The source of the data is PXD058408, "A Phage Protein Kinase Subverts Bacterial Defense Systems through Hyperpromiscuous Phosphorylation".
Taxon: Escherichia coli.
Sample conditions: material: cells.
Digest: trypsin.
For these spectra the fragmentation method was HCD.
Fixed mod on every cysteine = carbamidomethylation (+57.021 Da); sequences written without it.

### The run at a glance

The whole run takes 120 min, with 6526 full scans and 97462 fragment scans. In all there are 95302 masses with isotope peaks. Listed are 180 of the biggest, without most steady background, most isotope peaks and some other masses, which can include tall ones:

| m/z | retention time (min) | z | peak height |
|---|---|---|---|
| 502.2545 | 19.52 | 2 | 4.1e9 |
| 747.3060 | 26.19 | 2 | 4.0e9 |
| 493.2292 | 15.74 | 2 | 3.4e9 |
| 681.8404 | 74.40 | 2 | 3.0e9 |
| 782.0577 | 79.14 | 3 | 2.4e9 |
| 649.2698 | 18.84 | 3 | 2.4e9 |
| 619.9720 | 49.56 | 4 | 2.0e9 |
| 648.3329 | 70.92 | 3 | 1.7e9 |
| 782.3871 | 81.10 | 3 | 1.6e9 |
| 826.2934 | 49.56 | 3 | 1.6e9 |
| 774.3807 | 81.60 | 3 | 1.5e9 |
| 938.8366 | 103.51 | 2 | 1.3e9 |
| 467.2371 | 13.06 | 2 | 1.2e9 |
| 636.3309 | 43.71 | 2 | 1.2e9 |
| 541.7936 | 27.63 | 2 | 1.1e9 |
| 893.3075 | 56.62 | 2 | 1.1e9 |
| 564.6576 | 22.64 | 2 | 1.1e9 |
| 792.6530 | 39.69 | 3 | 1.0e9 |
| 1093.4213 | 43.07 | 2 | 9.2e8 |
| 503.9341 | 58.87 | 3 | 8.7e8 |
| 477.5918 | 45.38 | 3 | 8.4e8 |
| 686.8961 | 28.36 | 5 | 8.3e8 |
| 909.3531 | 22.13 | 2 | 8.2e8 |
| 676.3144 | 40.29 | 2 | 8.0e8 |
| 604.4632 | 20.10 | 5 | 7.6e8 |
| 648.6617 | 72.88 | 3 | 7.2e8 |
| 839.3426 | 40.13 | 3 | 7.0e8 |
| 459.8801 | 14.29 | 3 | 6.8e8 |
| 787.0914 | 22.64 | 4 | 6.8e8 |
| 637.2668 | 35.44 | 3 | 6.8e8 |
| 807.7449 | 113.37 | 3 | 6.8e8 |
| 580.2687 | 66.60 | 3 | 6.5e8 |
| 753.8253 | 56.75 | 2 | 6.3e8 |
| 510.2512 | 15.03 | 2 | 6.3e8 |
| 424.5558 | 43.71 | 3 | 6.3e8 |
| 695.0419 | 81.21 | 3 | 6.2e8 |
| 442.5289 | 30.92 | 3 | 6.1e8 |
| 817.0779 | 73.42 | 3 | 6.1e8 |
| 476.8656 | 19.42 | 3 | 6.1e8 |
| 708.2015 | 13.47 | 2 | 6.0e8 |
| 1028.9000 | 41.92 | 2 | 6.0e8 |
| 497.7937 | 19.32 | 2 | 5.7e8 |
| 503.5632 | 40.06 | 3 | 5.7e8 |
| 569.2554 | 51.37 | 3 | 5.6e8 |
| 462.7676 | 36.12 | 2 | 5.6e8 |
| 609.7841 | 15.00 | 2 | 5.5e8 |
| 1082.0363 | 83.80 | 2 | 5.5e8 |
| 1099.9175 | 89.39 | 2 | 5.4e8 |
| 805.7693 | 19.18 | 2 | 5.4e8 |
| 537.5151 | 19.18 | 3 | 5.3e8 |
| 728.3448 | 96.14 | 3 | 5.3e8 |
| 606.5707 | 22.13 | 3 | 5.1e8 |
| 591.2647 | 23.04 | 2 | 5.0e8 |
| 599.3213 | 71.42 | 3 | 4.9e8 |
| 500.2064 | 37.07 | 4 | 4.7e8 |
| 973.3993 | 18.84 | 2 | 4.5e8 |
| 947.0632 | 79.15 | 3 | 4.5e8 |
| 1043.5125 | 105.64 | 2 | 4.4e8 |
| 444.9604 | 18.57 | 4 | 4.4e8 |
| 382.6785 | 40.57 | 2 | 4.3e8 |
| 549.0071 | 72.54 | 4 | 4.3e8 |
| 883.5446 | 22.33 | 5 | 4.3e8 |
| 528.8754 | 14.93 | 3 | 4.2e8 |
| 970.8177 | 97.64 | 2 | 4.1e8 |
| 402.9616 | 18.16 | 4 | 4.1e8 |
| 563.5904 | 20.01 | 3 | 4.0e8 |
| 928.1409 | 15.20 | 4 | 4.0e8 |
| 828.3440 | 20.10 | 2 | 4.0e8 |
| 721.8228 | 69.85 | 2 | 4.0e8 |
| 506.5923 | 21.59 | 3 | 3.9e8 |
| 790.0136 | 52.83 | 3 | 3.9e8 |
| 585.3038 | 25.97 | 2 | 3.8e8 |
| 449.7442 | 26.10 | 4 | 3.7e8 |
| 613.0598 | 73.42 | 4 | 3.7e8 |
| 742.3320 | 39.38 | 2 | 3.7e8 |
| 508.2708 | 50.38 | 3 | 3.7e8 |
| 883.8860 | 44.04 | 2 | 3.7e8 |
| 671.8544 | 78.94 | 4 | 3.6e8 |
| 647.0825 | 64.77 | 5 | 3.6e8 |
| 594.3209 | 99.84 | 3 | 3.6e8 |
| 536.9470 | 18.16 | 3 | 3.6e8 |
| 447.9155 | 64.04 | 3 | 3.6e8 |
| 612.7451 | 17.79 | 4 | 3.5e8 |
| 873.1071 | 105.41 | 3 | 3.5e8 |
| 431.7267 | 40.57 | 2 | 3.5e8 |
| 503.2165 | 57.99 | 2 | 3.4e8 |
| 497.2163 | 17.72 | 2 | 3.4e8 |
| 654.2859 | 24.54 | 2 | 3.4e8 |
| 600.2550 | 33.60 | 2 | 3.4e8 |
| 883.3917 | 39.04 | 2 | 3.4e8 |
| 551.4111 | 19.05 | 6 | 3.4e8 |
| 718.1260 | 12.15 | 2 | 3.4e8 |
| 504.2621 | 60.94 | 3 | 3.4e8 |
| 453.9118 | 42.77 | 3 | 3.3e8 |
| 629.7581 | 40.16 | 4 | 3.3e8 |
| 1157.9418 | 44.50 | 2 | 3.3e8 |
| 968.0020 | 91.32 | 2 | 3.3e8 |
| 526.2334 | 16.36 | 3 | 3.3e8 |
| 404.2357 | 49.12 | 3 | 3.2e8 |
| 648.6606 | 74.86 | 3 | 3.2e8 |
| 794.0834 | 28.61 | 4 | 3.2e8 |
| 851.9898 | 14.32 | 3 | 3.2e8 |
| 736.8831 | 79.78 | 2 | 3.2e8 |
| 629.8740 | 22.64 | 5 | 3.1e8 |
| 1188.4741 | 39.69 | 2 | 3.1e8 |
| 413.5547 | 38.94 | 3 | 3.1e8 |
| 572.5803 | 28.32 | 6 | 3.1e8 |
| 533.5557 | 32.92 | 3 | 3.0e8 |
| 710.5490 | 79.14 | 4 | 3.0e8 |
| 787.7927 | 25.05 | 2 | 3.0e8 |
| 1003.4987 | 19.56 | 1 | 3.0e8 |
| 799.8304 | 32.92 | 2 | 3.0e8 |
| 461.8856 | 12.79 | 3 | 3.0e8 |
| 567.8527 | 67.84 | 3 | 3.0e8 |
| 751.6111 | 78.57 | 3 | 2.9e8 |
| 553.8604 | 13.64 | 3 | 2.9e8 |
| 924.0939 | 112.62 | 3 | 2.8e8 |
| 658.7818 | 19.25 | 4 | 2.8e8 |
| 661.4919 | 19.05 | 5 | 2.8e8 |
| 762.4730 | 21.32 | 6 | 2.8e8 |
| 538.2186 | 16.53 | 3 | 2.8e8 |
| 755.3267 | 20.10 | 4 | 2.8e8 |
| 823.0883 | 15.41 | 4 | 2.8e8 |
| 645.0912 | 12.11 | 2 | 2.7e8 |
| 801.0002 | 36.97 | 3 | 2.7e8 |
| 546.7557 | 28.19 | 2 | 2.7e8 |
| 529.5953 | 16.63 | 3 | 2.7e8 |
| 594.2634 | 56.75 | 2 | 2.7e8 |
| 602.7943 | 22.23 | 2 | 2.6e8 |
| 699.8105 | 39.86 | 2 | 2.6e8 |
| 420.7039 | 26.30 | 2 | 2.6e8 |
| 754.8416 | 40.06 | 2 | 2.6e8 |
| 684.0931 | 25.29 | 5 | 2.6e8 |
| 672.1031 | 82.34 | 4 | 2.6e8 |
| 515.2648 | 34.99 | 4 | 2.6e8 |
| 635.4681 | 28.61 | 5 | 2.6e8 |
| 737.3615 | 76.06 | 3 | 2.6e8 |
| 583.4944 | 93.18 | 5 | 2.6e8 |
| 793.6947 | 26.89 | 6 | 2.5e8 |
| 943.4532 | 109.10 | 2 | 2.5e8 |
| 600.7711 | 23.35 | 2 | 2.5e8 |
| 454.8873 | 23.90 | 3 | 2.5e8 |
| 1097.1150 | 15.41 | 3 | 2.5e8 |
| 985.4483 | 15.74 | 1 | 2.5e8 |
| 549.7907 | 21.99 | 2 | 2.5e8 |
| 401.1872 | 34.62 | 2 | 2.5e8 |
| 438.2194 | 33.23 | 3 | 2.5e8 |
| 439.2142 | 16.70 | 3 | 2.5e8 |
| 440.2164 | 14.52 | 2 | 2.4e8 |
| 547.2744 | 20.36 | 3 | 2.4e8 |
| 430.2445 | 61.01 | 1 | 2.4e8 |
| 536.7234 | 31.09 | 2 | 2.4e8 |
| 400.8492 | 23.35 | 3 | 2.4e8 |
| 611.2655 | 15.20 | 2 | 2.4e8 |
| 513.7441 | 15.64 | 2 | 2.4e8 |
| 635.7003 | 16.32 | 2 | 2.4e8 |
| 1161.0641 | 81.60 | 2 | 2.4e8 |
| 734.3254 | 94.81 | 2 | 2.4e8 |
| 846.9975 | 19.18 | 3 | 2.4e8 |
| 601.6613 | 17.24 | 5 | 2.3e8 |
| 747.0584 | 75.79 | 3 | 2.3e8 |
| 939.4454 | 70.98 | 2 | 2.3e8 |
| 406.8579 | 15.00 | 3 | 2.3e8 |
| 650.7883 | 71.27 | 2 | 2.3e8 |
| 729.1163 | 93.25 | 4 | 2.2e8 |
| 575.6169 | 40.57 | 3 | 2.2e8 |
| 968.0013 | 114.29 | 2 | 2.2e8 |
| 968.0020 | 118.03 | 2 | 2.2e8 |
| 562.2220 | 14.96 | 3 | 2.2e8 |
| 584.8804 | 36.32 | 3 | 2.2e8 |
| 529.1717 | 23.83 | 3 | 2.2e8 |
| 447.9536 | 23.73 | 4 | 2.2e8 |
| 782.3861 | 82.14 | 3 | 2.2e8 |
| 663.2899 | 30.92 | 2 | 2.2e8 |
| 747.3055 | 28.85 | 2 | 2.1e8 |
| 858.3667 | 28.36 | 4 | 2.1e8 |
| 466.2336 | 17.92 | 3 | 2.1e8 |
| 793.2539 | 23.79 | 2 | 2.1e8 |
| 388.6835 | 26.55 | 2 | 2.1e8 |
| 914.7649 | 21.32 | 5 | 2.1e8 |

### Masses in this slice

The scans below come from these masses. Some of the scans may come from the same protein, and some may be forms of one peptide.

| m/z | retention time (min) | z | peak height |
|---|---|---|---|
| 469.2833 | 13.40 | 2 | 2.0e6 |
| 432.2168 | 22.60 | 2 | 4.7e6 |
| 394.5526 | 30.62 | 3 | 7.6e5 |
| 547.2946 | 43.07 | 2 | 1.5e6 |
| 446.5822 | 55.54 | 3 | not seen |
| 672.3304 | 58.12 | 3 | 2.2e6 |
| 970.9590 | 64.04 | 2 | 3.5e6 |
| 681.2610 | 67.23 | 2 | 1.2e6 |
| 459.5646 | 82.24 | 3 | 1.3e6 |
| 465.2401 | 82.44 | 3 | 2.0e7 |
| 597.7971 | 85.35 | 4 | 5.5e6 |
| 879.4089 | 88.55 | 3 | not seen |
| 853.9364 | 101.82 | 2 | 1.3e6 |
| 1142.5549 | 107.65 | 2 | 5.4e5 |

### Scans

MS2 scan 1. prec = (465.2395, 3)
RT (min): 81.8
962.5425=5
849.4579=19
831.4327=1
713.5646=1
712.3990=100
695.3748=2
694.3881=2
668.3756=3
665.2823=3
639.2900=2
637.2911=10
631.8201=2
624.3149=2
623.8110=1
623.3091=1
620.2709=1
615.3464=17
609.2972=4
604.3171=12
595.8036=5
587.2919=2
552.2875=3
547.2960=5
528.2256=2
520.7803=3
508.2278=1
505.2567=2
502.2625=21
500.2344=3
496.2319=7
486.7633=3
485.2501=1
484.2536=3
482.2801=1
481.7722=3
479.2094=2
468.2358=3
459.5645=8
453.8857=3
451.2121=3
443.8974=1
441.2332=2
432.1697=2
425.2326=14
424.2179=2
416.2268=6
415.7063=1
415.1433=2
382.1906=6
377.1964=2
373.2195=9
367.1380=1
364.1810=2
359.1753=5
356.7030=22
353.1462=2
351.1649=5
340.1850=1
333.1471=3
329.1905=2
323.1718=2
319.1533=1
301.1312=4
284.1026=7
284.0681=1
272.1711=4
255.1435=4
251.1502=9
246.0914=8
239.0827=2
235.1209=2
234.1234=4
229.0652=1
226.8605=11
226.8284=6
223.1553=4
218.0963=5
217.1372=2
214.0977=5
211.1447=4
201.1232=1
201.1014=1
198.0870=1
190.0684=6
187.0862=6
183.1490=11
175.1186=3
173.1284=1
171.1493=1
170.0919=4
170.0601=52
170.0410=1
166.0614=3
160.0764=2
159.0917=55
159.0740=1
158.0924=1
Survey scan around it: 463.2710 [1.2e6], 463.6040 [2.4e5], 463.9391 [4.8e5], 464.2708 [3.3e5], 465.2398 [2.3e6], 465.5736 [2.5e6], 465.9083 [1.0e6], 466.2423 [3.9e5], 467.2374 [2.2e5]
Top hit: WNMLHPLETPR
Estimated confidence: near certain, 99%
Protein: Pyruvate dehydrogenase E1 component (aceE, P0AFG9)
Peak annotations:
158.09 → y1-NH3
159.09 → imm W
175.12 → y1
183.15 → PL-CO internal
211.14 → PL internal
218.10 → NM-CO internal
223.16 → LH-CO internal
235.12 → HP internal
246.09 → NM internal
251.15 → LH internal
255.14 → y2-NH3
272.17 → y2
284.10 → b2-NH3
301.13 → b2
333.15 → b5-NH3++
340.19 → PLE internal
356.70 → y6++
359.18 → NML internal
373.22 → y3
382.19 → MLH internal
415.14 → b3-NH3
416.23 → y7-H2O++
425.23 → y7++
432.17 → b3
441.23 → PLET internal
459.56 → prec-NH3+++
481.77 → y8++
484.25 → y4-H2O
496.23 → NMLH internal
502.26 → y4
528.23 → b4-NH3
547.30 → y9++
595.80 → y10-NH3++
604.32 → y10++
615.35 → y5
665.28 → b5-NH3
694.39 → y6-H2O
695.37 → y6-NH3
712.40 → y6
849.46 → y7
962.54 → y8

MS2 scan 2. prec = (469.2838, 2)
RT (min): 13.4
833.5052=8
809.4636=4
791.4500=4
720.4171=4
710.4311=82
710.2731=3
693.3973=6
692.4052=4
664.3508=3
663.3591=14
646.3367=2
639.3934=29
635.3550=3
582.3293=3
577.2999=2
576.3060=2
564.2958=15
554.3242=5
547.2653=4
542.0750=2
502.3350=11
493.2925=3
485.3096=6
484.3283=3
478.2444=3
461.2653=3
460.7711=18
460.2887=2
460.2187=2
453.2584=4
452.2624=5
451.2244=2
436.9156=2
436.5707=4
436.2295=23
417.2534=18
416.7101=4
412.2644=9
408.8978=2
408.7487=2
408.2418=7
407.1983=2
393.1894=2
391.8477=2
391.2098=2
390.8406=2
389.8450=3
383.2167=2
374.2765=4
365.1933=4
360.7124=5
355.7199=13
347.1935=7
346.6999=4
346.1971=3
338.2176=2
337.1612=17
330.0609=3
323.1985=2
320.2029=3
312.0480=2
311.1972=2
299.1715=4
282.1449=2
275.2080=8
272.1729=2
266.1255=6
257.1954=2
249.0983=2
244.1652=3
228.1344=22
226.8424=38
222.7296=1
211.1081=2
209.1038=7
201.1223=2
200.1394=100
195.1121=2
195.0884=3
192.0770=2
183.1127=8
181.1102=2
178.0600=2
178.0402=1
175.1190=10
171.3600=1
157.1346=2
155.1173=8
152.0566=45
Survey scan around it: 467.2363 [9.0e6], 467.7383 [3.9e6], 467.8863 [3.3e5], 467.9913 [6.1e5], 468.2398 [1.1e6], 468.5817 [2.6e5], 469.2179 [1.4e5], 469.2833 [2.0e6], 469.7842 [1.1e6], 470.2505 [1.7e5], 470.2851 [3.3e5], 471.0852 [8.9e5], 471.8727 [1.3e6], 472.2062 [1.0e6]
Top hit: NIAHQVKK
Estimated confidence: near certain, 99%
Protein: Pyruvate dehydrogenase E1 component (aceE, P0AFG9)
Peak annotations:
181.11 → AH-CO internal
200.14 → a2
209.10 → AH internal
211.11 → b2-NH3
228.13 → b2
257.20 → y2-H2O
266.13 → HQ internal
275.21 → y2
282.14 → b3-NH3
299.17 → b3
320.20 → y5++
337.16 → AHQ internal
355.72 → y6++
365.19 → HQV internal
374.28 → y3
412.26 → y7++
436.23 → b4
460.77 → prec-NH3++
484.33 → y4-H2O
485.31 → y4-NH3
502.34 → y4
547.27 → b5-NH3
564.30 → b5
639.39 → y5
646.34 → b6-NH3
663.36 → b6
693.40 → y6-NH3
710.43 → y6
791.45 → b7

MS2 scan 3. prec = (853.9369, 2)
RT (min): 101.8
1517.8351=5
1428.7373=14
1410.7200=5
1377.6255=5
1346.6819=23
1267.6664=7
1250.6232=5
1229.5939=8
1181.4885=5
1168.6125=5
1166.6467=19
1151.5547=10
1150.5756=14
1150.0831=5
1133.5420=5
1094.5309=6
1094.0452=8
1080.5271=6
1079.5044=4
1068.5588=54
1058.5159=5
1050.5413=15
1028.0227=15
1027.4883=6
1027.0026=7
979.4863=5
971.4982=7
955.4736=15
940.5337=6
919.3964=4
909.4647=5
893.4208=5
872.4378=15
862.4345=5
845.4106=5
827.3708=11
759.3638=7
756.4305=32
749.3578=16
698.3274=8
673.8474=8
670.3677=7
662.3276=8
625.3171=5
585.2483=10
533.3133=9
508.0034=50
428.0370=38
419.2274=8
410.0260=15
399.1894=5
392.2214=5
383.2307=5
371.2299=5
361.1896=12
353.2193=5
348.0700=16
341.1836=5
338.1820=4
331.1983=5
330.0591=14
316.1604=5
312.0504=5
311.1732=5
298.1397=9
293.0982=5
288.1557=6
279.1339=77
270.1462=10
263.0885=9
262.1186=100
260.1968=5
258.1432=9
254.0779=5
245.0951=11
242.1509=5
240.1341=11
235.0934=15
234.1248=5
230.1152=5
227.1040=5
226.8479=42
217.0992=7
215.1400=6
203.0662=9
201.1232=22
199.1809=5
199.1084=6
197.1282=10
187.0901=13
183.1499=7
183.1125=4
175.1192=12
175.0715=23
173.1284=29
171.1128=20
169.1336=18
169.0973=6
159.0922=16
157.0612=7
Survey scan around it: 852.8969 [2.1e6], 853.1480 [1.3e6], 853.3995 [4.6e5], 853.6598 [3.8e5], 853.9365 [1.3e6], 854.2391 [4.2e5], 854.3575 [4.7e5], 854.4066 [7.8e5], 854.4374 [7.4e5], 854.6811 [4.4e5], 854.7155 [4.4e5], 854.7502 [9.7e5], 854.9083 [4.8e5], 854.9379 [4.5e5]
Top hit: FNVPVSDADIEKLPY
Estimated confidence: near certain, 99%
Protein: Pyruvate dehydrogenase E1 component (aceE, P0AFG9)
Peak annotations:
234.12 → a2
245.10 → b2-NH3
262.12 → b2
279.13 → y2
311.17 → NVP internal
353.22 → IEK-H2O internal
361.19 → b3
371.23 → IEK internal
383.23 → VPVS internal
392.22 → y3
399.19 → PVSD internal
585.25 → PVSDAD internal
625.32 → y11++
673.85 → y12++
759.36 → b7
845.41 → prec-NH3++
1058.52 → b10
1133.54 → y10-NH3
1150.58 → y10
1346.68 → y12
1410.72 → b13-H2O
1428.74 → b13

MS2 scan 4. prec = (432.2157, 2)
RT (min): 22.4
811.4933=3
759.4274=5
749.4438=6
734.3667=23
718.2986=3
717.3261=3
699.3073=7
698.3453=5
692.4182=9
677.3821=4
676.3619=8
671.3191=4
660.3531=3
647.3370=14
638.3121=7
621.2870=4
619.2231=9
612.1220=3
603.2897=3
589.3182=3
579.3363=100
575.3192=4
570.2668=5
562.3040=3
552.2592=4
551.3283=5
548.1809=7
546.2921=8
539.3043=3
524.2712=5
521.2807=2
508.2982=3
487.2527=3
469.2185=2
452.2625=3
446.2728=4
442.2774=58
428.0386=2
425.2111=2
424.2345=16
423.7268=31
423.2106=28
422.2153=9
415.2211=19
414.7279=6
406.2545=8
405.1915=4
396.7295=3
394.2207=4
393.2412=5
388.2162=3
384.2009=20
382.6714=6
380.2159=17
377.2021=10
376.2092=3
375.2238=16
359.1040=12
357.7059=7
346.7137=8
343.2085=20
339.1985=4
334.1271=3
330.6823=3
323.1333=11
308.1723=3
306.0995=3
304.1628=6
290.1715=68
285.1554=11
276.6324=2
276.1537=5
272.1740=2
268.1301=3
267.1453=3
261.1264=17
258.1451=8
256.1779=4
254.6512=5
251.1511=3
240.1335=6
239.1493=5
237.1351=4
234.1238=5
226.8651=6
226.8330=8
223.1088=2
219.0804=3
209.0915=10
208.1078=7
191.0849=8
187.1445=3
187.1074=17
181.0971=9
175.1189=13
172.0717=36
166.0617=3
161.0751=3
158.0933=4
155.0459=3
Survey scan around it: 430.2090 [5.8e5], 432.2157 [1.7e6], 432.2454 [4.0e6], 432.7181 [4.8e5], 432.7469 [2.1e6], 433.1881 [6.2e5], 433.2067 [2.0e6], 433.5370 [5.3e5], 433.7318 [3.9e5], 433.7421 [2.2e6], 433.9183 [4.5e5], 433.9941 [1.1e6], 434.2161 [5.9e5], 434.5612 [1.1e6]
Top hit: QPNFTEK
Estimated confidence: very likely, 90%
Protein: Pyruvate dehydrogenase E1 component (aceE, P0AFG9)
Peak annotations:
208.11 → b2-H2O
209.09 → b2-NH3
258.15 → y2-H2O
276.15 → y2
323.13 → b3-NH3
377.20 → y3
423.21 → prec-H2O++
469.22 → b4-H2O
524.27 → y4
570.27 → b5-H2O
621.29 → y5-NH3
638.31 → y5
699.31 → b6-H2O
717.33 → b6

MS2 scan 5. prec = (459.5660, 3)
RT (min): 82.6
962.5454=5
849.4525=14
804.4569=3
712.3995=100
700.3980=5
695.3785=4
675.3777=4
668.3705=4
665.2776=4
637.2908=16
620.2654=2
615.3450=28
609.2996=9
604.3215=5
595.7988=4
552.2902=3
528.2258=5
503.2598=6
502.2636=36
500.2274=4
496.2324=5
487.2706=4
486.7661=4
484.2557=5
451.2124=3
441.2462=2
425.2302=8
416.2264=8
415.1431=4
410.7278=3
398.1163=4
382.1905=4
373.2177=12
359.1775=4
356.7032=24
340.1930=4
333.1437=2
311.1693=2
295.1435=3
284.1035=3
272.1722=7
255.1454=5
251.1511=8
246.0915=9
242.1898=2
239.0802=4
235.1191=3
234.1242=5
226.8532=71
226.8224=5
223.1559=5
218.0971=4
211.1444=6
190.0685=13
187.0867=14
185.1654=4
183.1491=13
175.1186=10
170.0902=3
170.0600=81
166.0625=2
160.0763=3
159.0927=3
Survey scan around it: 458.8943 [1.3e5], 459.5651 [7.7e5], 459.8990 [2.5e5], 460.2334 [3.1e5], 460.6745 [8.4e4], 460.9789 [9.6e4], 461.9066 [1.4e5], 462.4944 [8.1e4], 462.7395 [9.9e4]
Relative to scan 1, this peptide measures about 17.02 Da lighter. The peaks in common include that scan's y3, y4, y5, y6, y6++, y7, y7++ and y8. Moved by the same mass, divided by the ion's charge: that scan's b2 to 284.10, b3 to 415.14, y10++ to 595.80.
Top hit: WN[Ammonia-loss]MLHPLETPR
Estimated confidence: likely, 70%
Protein: Pyruvate dehydrogenase E1 component (aceE, P0AFG9), if the peptide is right
Peak annotations:
159.09 → imm W
175.12 → y1
183.15 → PL-CO internal
211.14 → PL internal
223.16 → LH-CO internal
235.12 → HP internal
251.15 → LH internal
255.15 → y2-NH3
272.17 → y2
284.10 → b2
333.14 → b5++
356.70 → y6++
373.22 → y3
382.19 → MLH internal
398.12 → b3-NH3
415.14 → b3
416.23 → y7-H2O++
425.23 → y7++
484.26 → y4-H2O
502.26 → y4
528.23 → b4
595.80 → y10++
615.35 → y5
637.29 → a5
665.28 → b5
695.38 → y6-NH3
712.40 → y6
849.45 → y7
962.55 → y8

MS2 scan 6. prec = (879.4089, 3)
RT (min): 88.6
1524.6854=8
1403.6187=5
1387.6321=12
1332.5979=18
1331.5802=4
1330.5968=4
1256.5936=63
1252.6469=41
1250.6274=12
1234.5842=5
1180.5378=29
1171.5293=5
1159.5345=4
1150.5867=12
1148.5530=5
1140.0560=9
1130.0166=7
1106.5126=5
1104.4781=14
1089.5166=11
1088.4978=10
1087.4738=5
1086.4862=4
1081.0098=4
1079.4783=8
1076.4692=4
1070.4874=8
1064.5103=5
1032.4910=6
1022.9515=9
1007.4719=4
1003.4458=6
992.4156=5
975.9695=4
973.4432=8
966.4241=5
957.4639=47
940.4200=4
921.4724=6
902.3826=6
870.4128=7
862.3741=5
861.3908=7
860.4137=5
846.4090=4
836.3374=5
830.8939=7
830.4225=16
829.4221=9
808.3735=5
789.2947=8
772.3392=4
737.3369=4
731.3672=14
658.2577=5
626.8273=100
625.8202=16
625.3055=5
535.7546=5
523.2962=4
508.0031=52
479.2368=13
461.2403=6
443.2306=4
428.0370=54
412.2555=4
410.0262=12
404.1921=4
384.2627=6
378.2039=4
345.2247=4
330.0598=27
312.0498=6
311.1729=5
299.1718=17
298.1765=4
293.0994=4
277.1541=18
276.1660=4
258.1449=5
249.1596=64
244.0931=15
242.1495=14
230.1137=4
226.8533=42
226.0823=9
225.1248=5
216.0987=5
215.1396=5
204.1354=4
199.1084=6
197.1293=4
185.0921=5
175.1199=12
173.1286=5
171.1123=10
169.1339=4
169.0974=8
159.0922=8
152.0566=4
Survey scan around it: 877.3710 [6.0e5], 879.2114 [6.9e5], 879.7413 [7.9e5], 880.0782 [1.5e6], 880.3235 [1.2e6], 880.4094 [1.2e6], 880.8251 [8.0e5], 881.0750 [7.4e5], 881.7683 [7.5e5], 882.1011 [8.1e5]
Top hit: YITTLNENYHMPAMPEGAEEGIR
Estimated confidence: near certain, 99%
Protein: Pyruvate dehydrogenase E1 component (aceE, P0AFG9)
Peak annotations:
175.12 → y1
249.16 → a2
277.15 → b2
345.22 → y3
378.20 → b3
461.24 → b4-H2O
479.24 → y9++
535.75 → y10-H2O++
625.31 → b10++
731.37 → y7
860.41 → y8
940.42 → y9-NH3
957.46 → y9
973.44 → b17-NH3++
1022.95 → y18++
1070.49 → y10-H2O
1079.48 → y19++
1088.50 → y10
1130.02 → y20++
1159.53 → y11
1171.53 → y21-H2O++
1180.54 → y21++
1256.59 → y12
1387.63 → y13
1524.69 → y14

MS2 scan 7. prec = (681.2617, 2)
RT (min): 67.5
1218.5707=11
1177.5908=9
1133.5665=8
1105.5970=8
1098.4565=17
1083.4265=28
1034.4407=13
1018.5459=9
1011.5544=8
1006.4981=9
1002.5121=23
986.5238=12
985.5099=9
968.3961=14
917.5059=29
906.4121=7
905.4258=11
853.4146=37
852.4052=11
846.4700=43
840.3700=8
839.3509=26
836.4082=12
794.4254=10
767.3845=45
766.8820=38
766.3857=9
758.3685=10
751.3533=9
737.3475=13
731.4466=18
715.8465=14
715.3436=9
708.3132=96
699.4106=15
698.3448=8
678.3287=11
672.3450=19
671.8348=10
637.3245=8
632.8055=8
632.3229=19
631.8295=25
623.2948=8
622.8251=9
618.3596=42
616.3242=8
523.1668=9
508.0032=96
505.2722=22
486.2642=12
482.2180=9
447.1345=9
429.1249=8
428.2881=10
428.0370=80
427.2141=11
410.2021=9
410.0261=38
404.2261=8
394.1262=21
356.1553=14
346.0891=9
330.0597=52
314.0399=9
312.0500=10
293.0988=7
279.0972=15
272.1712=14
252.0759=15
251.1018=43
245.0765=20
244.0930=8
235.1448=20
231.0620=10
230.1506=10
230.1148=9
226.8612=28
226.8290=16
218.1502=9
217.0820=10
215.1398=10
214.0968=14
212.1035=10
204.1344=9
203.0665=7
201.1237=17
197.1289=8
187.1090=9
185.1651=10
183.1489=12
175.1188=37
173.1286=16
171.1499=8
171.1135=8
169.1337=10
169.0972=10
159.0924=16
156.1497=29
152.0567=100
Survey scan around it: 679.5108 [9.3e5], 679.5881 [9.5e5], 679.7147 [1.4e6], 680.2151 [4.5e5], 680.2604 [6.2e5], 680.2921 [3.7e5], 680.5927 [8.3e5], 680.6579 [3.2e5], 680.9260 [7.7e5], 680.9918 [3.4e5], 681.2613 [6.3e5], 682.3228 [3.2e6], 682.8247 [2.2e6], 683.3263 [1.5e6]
Top hit: DYDEMPECFR
Estimated confidence: near certain, 99%
Peak annotations:
175.12 → y1
251.10 → a2
279.10 → b2
394.13 → b3
482.22 → y3
523.17 → b4
708.31 → y5
839.35 → y6
968.40 → y7
1083.43 → y8

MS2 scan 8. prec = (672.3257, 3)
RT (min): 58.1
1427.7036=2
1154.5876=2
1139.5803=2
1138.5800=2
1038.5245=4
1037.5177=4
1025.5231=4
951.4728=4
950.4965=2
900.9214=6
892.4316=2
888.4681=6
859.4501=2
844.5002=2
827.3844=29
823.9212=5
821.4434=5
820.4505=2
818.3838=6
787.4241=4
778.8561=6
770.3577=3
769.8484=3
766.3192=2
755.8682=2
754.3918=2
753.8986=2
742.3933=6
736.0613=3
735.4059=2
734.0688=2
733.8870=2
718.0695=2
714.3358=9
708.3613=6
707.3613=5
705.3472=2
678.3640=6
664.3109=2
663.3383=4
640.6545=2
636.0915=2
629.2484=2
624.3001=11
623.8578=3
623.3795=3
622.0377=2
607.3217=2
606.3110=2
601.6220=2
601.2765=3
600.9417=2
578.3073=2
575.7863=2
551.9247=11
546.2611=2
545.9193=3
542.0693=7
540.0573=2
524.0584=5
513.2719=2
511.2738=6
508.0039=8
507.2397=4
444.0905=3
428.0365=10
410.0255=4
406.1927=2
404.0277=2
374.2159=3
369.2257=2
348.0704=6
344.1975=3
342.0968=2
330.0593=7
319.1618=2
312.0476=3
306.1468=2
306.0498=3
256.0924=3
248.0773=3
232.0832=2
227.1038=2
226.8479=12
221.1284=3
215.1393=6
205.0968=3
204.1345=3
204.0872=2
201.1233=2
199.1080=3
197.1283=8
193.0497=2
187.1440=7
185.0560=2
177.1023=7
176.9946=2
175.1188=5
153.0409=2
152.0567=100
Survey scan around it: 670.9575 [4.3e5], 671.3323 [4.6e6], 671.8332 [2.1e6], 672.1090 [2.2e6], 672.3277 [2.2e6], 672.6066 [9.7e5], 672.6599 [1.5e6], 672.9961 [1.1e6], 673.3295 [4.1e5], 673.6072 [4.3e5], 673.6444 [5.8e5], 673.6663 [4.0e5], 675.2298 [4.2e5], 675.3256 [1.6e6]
Top hit: ITFPEGSEEHTYLHAQR
Estimated confidence: near certain, 99%
Protein: Pyruvate dehydrogenase E1 component (aceE, P0AFG9)
Peak annotations:
175.12 → y1
187.14 → a2
197.13 → b2-H2O
215.14 → b2
344.20 → b3-H2O
374.22 → y3
511.27 → y4
513.27 → y8++
551.92 → y14+++
607.32 → y5-NH3
714.34 → y12++
769.85 → y13-H2O++
770.36 → y13-NH3++
778.86 → y13++
787.42 → y6
818.38 → y14-H2O++
827.38 → y14++
888.47 → y7
900.92 → y15++
1025.52 → y8
1154.59 → y9

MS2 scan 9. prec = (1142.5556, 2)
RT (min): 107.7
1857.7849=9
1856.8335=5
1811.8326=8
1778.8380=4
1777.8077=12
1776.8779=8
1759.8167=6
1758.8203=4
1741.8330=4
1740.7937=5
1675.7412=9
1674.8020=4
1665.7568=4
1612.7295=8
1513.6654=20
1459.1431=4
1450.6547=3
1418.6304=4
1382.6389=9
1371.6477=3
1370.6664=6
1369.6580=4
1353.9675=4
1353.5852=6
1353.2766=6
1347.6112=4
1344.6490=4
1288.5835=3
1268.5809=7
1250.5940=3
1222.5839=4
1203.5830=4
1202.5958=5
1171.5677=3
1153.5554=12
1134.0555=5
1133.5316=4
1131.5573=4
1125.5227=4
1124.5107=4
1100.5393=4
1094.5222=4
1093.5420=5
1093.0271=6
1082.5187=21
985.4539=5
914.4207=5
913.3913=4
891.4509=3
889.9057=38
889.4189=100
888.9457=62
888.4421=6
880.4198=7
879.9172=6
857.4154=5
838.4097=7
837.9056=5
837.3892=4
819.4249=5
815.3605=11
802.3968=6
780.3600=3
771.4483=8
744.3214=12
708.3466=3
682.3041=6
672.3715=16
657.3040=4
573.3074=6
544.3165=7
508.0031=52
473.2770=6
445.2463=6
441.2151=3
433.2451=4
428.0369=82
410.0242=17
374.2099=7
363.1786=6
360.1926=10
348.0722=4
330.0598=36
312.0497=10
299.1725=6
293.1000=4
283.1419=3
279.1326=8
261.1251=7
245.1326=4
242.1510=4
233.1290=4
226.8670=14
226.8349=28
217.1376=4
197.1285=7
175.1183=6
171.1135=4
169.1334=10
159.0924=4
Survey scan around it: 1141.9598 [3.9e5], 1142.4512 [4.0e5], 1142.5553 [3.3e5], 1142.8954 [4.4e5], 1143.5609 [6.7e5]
Top hit: VPYIAQVMNDAPAVASTDYMK
Estimated confidence: near certain, 99%
Protein: Pyruvate dehydrogenase E1 component (aceE, P0AFG9)
Peak annotations:
169.13 → a2
197.13 → b2
242.15 → AVA internal
261.13 → y2-NH3
299.17 → AQV internal
360.19 → b3
374.21 → PYI internal
441.22 → y3
445.25 → PYIA internal
473.28 → b4
544.32 → b5
573.31 → PYIAQ internal
657.30 → y5
672.37 → b6
744.32 → y6
771.45 → b7
815.36 → y7
914.42 → y8
985.45 → y9
1082.52 → y10
1093.03 → y20++
1131.56 → b10
1133.53 → prec-H2O++
1134.06 → prec-NH3++
1153.56 → y11
1202.60 → b11
1250.59 → y12-H2O
1268.58 → y12
1370.67 → b13
1382.64 → y13
1513.67 → y14
1612.73 → y15
1740.79 → y16
1811.83 → y17

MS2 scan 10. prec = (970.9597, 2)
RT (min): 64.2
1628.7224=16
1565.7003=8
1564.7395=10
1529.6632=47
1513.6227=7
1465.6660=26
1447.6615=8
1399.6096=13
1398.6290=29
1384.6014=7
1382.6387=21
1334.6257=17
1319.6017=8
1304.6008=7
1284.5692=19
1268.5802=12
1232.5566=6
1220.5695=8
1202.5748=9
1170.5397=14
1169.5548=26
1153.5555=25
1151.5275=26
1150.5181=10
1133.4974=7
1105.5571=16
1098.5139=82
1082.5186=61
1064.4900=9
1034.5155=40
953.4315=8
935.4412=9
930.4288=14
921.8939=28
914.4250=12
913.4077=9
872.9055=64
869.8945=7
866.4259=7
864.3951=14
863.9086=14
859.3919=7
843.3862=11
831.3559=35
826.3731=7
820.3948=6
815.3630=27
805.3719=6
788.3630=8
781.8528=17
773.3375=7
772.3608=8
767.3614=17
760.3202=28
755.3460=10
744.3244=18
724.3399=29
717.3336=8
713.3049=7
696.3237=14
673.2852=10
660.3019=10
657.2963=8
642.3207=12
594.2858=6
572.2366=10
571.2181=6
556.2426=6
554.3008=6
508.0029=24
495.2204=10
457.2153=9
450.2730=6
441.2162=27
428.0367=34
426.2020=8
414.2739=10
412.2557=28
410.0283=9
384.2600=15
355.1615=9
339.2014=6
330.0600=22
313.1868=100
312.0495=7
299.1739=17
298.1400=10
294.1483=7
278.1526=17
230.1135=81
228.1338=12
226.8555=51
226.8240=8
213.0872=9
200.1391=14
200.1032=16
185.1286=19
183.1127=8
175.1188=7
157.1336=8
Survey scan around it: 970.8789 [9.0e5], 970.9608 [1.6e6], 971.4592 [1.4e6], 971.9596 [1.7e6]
Top hit: IAQVMNDAPAVASTDYM[Oxidation]K
Estimated confidence: likely, 70%
Also possible: IAQVM[Oxidation]NDAPAVASTDYMK (long shot, 25%)
These differ only in where the modification sits.
Protein: Pyruvate dehydrogenase E1 component (aceE, P0AFG9)
Peak annotations for the first candidate:
157.13 → a2
185.13 → b2
294.15 → y2
299.17 → AQV internal
313.19 → b3
339.20 → APAV internal
355.16 → DAPA internal
384.26 → a4
412.26 → b4
457.22 → y3
572.24 → y4
673.29 → y5
696.32 → y6-CH4SO
755.35 → b7-NH3
760.32 → y6
767.36 → y7-CH4SO
772.36 → b7
826.37 → b8-NH3
831.36 → y7
866.43 → y8-CH4SO
869.89 → y16-H2O++
913.41 → y8-NH3
914.43 → y17++
930.43 → y8
1034.52 → y10-CH4SO
1098.51 → y10
1105.56 → y11-CH4SO
1151.53 → y11-H2O
1169.55 → y11
1284.57 → y12
1334.63 → y13-CH4SO
1398.63 → y13
1465.67 → y14-CH4SO
1529.66 → y14
1564.74 → y15-CH4SO
1628.72 → y15

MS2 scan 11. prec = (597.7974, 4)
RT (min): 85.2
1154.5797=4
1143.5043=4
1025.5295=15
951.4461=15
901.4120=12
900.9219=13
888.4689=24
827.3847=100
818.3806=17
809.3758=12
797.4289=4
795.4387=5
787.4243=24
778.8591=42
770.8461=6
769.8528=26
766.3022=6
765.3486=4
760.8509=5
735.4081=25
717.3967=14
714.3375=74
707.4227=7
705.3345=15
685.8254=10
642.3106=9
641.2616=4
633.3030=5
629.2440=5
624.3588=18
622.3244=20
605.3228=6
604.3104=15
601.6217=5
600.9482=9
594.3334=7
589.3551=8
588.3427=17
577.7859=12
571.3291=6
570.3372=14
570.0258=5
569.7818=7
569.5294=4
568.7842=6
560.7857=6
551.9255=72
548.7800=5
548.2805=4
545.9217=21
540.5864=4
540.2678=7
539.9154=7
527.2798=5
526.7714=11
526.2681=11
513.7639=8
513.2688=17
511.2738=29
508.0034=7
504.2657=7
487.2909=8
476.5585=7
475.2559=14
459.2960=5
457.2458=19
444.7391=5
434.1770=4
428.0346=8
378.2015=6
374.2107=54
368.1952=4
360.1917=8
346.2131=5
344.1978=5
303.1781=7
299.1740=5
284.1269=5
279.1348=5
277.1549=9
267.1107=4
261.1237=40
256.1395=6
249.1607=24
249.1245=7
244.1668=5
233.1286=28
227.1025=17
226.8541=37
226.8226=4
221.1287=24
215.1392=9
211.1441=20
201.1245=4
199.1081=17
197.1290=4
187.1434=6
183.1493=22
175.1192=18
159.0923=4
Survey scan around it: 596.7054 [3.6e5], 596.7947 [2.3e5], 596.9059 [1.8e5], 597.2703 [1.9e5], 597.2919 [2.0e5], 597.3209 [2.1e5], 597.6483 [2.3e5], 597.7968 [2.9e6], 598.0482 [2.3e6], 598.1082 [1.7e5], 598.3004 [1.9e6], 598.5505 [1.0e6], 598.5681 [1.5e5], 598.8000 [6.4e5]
Against scan 8, this peptide measures about 373.21 Da heavier. The peaks in common include that scan's y8, y8++, y9, y12++, y13++, y14++, y14+++ and y15++. Shifted by that mass: scan 8's b2 to 588.34 (b5 here).
Top hit: LPYITFPEGSEEHTYLHAQR
Estimated confidence: near certain, 99%
Protein: Pyruvate dehydrogenase E1 component (aceE, P0AFG9)
Peak annotations:
175.12 → y1
183.15 → a2
187.14 → IT-CO internal
197.13 → IT-H2O internal
199.11 → PE-CO internal
211.14 → b2
215.14 → IT internal
221.13 → TF-CO internal
227.10 → PE internal
233.13 → PY-CO internal
249.12 → TF internal
249.16 → YI-CO internal
256.14 → y4++
261.12 → PY internal
267.11 → EH internal
277.15 → YI internal
284.13 → PEG internal
303.18 → y2
346.21 → a3
360.19 → YIT-H2O internal
374.21 → b3
378.20 → YIT internal
444.74 → y7++
459.30 → a4
475.26 → PYIT internal
476.56 → y12+++
487.29 → b4
504.27 → y8-H2O++
511.27 → y4
513.27 → y8++
551.93 → y14+++
568.78 → y9-H2O++
569.53 → y19++++
569.78 → y19++++ isotope
577.79 → y9++
588.34 → b5
600.95 → y15+++
622.32 → PYITF internal
624.36 → y5
629.24 → PEGSEE internal
633.30 → y10-H2O++
642.31 → y10++
685.83 → y11++
705.33 → y12-H2O++
714.34 → y12++
717.40 → b6-H2O
735.41 → b6
769.85 → y13-H2O++
778.86 → y13++
787.42 → y6
818.38 → y14-H2O++
827.38 → y14++
888.47 → y7
900.92 → y15++
951.45 → y16++
1025.53 → y8
1154.58 → y9

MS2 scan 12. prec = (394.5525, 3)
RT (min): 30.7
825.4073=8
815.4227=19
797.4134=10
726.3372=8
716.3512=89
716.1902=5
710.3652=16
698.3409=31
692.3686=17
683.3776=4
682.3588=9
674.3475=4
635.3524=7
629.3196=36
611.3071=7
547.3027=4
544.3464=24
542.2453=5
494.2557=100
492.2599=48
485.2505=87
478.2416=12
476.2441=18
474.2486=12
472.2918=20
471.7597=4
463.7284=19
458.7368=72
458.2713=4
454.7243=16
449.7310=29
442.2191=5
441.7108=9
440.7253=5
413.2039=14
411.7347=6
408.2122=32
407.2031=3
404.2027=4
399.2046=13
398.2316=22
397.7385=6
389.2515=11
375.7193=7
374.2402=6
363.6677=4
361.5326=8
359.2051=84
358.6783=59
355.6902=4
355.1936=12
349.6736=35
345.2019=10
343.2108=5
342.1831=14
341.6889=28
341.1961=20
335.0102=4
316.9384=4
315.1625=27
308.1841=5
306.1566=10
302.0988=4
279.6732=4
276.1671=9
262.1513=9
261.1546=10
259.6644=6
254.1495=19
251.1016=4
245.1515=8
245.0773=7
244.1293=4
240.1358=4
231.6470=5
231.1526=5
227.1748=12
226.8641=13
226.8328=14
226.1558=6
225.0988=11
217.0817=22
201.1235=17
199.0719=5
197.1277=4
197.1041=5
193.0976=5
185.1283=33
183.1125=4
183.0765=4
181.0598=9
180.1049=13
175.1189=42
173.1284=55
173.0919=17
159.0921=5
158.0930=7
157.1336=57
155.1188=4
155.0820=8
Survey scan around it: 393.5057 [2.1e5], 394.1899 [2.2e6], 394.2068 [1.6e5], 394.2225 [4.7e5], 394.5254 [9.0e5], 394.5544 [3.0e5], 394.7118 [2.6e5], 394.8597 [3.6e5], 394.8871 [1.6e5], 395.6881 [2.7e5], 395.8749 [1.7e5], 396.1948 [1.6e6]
Top hit: [Gln->pyro-Glu]-QKLHGYLPSR
Estimated confidence: near certain, 99%
Protein: Pyruvate dehydrogenase E1 component (aceE, P0AFG9)
Peak annotations:
158.09 → y1-NH3
175.12 → y1
180.10 → y3++
240.14 → b2
262.15 → y2
341.20 → y3-H2O
342.18 → y3-NH3
355.69 → b6++
359.21 → y3
471.76 → y8++
472.29 → y4
547.30 → b5
635.35 → y5
692.37 → y6
710.37 → b6

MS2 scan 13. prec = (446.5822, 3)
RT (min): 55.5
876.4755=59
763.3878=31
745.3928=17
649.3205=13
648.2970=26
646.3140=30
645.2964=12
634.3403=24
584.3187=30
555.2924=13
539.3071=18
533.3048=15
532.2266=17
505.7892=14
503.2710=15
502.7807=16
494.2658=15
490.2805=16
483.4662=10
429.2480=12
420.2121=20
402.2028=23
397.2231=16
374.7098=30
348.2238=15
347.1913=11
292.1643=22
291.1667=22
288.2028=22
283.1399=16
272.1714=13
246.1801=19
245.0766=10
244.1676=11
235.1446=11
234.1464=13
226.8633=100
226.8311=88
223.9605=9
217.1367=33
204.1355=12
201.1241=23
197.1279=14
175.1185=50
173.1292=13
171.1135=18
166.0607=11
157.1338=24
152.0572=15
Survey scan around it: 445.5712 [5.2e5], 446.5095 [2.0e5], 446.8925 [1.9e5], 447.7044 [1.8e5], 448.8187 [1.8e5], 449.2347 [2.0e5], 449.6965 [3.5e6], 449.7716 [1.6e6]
Top hit: GIYKLETIEGSK
Estimated confidence: near certain, 99%
Protein: Pyruvate dehydrogenase E1 component (aceE, P0AFG9)
Peak annotations:
171.11 → b2
234.15 → y2
291.17 → y3
402.20 → y4-H2O
420.21 → y4
494.27 → y9-NH3++
502.78 → y9++
584.32 → y10++
634.34 → y6
763.39 → y7
876.48 → y8

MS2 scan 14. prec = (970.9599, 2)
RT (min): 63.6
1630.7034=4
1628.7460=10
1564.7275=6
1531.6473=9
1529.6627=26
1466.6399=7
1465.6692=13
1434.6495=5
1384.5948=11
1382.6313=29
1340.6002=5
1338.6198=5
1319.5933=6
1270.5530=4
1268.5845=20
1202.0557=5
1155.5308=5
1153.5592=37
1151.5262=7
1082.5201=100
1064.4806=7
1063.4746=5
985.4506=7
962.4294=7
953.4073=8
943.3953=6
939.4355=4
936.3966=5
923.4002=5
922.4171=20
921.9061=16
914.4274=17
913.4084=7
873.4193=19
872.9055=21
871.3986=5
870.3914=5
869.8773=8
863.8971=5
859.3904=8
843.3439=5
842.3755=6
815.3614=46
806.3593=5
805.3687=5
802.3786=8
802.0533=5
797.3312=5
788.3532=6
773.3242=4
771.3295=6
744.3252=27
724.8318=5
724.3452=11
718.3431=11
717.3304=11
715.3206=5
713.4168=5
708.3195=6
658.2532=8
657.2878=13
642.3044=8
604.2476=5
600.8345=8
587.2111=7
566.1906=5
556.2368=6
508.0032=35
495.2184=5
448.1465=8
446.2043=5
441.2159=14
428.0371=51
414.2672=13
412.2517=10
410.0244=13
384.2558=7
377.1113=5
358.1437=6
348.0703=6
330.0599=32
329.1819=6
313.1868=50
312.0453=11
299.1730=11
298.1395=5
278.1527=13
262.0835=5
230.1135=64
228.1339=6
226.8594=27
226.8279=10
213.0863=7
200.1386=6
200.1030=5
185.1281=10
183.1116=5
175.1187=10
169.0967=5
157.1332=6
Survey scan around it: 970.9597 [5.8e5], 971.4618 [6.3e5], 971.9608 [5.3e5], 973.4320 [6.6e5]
Relative to scan 9, this peptide measures about 343.19 Da lighter. Recurring here: that scan's y6, y7, y8, y9, y10, y11, y12 and y13. Moved by the same mass: that scan's b10 to 788.35 (b7 here), b11 to 859.39 (b8 here).
Top hit: IAQVM[Oxidation]NDAPAVASTDYMK
Estimated confidence: near certain, 99%
Protein: Pyruvate dehydrogenase E1 component (aceE, P0AFG9)
Peak annotations:
157.13 → a2
169.10 → AP internal
185.13 → b2
200.10 → AQ internal
200.14 → QV-CO internal
228.13 → QV internal
262.08 → M[Oxidation]N internal
278.15 → y2
299.17 → AQV internal
313.19 → b3
329.18 → AVAS internal
377.11 → M[Oxidation]ND internal
412.25 → b4
441.22 → y3
446.20 → AQVM[Oxidation] internal
448.15 → M[Oxidation]NDA internal
556.24 → y4
657.29 → y5
744.33 → y6
771.33 → b7-NH3
788.35 → b7
806.36 → y15-NH3++
815.36 → y7
842.38 → b8-NH3
859.39 → b8
869.88 → y16-H2O++
870.39 → y16-NH3++
914.43 → y8
939.44 → b9-NH3
962.43 → prec-NH3++
985.45 → y9
1082.52 → y10
1153.56 → y11
1268.58 → y12
1382.63 → y13
1465.67 → y14-CH4SO
1529.66 → y14
1564.73 → y15-CH4SO
1628.75 → y15

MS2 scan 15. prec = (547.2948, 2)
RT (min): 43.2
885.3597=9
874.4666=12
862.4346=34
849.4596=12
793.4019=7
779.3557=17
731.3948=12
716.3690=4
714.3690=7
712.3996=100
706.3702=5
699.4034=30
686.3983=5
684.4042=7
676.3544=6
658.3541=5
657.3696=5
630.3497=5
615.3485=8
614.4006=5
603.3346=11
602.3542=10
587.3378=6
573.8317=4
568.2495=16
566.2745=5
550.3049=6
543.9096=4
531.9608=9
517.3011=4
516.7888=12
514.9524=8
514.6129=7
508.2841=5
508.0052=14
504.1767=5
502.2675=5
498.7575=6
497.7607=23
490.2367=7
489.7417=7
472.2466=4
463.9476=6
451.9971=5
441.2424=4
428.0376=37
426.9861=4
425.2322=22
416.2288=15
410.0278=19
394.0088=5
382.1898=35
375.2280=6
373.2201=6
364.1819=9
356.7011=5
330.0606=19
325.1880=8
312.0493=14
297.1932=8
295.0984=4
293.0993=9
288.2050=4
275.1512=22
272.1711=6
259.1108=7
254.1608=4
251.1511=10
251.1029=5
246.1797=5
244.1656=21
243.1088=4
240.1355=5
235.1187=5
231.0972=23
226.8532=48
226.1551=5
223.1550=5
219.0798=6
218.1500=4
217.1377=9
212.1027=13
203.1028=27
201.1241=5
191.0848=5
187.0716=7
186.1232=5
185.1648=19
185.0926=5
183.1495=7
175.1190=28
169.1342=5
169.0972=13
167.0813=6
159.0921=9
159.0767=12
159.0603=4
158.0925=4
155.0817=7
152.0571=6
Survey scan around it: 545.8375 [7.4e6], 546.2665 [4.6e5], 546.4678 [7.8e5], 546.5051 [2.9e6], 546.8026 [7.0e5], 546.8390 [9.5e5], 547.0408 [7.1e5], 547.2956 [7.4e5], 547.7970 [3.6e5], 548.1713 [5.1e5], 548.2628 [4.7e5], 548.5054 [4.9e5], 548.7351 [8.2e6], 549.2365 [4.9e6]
Against scan 1, the neutral mass is about 300.12 Da lighter. The peaks in common include that scan's y2, y3, y4, y5, y6, y6++, y7 and y7++.
Top hit: MLHPLETPR
Estimated confidence: near certain, 99%
Protein: Pyruvate dehydrogenase E1 component (aceE, P0AFG9)
Peak annotations:
158.09 → y1-NH3
175.12 → y1
217.14 → a2
254.16 → y2-H2O
272.17 → y2
356.70 → y6++
364.18 → b3-H2O
373.22 → y3
382.19 → b3
416.23 → y7-H2O++
425.23 → y7++
502.27 → y4
615.35 → y5
712.40 → y6
849.46 → y7

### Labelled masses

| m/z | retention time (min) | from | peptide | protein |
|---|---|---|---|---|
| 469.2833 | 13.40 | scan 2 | NIAHQVKK | aceE |
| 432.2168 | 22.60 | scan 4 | QPNFTEK | aceE |
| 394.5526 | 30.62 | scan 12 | [Gln->pyro-Glu]-QKLHGYLPSR | aceE |
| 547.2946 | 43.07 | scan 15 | MLHPLETPR | aceE |
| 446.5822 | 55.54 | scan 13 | GIYKLETIEGSK | aceE |
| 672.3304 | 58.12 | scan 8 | ITFPEGSEEHTYLHAQR | aceE |
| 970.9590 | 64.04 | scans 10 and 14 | IAQVM[Oxidation]NDAPAVASTDYMK | aceE |
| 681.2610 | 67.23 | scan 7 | DYDEMPECFR | - |
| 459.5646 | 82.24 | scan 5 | WN[Ammonia-loss]MLHPLETPR (uncertain) | aceE, if the peptide is right |
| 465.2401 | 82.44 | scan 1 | WNMLHPLETPR | aceE |
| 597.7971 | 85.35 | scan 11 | LPYITFPEGSEEHTYLHAQR | aceE |
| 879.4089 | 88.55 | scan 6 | YITTLNENYHMPAMPEGAEEGIR | aceE |
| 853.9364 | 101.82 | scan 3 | FNVPVSDADIEKLPY | aceE |
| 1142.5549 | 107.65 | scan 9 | VPYIAQVMNDAPAVASTDYMK | aceE |

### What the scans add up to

- Scans 1, 2, 3, 4, 6, 8, 9, 10, 11, 12, 13, 14 and 15: 12 peptides of Pyruvate dehydrogenase E1 component (aceE, P0AFG9). These scans cover residues 405-412, 425-473, 689-711, 713-724 and 775-806 of its 887 residues. Scan 5 may belong here too.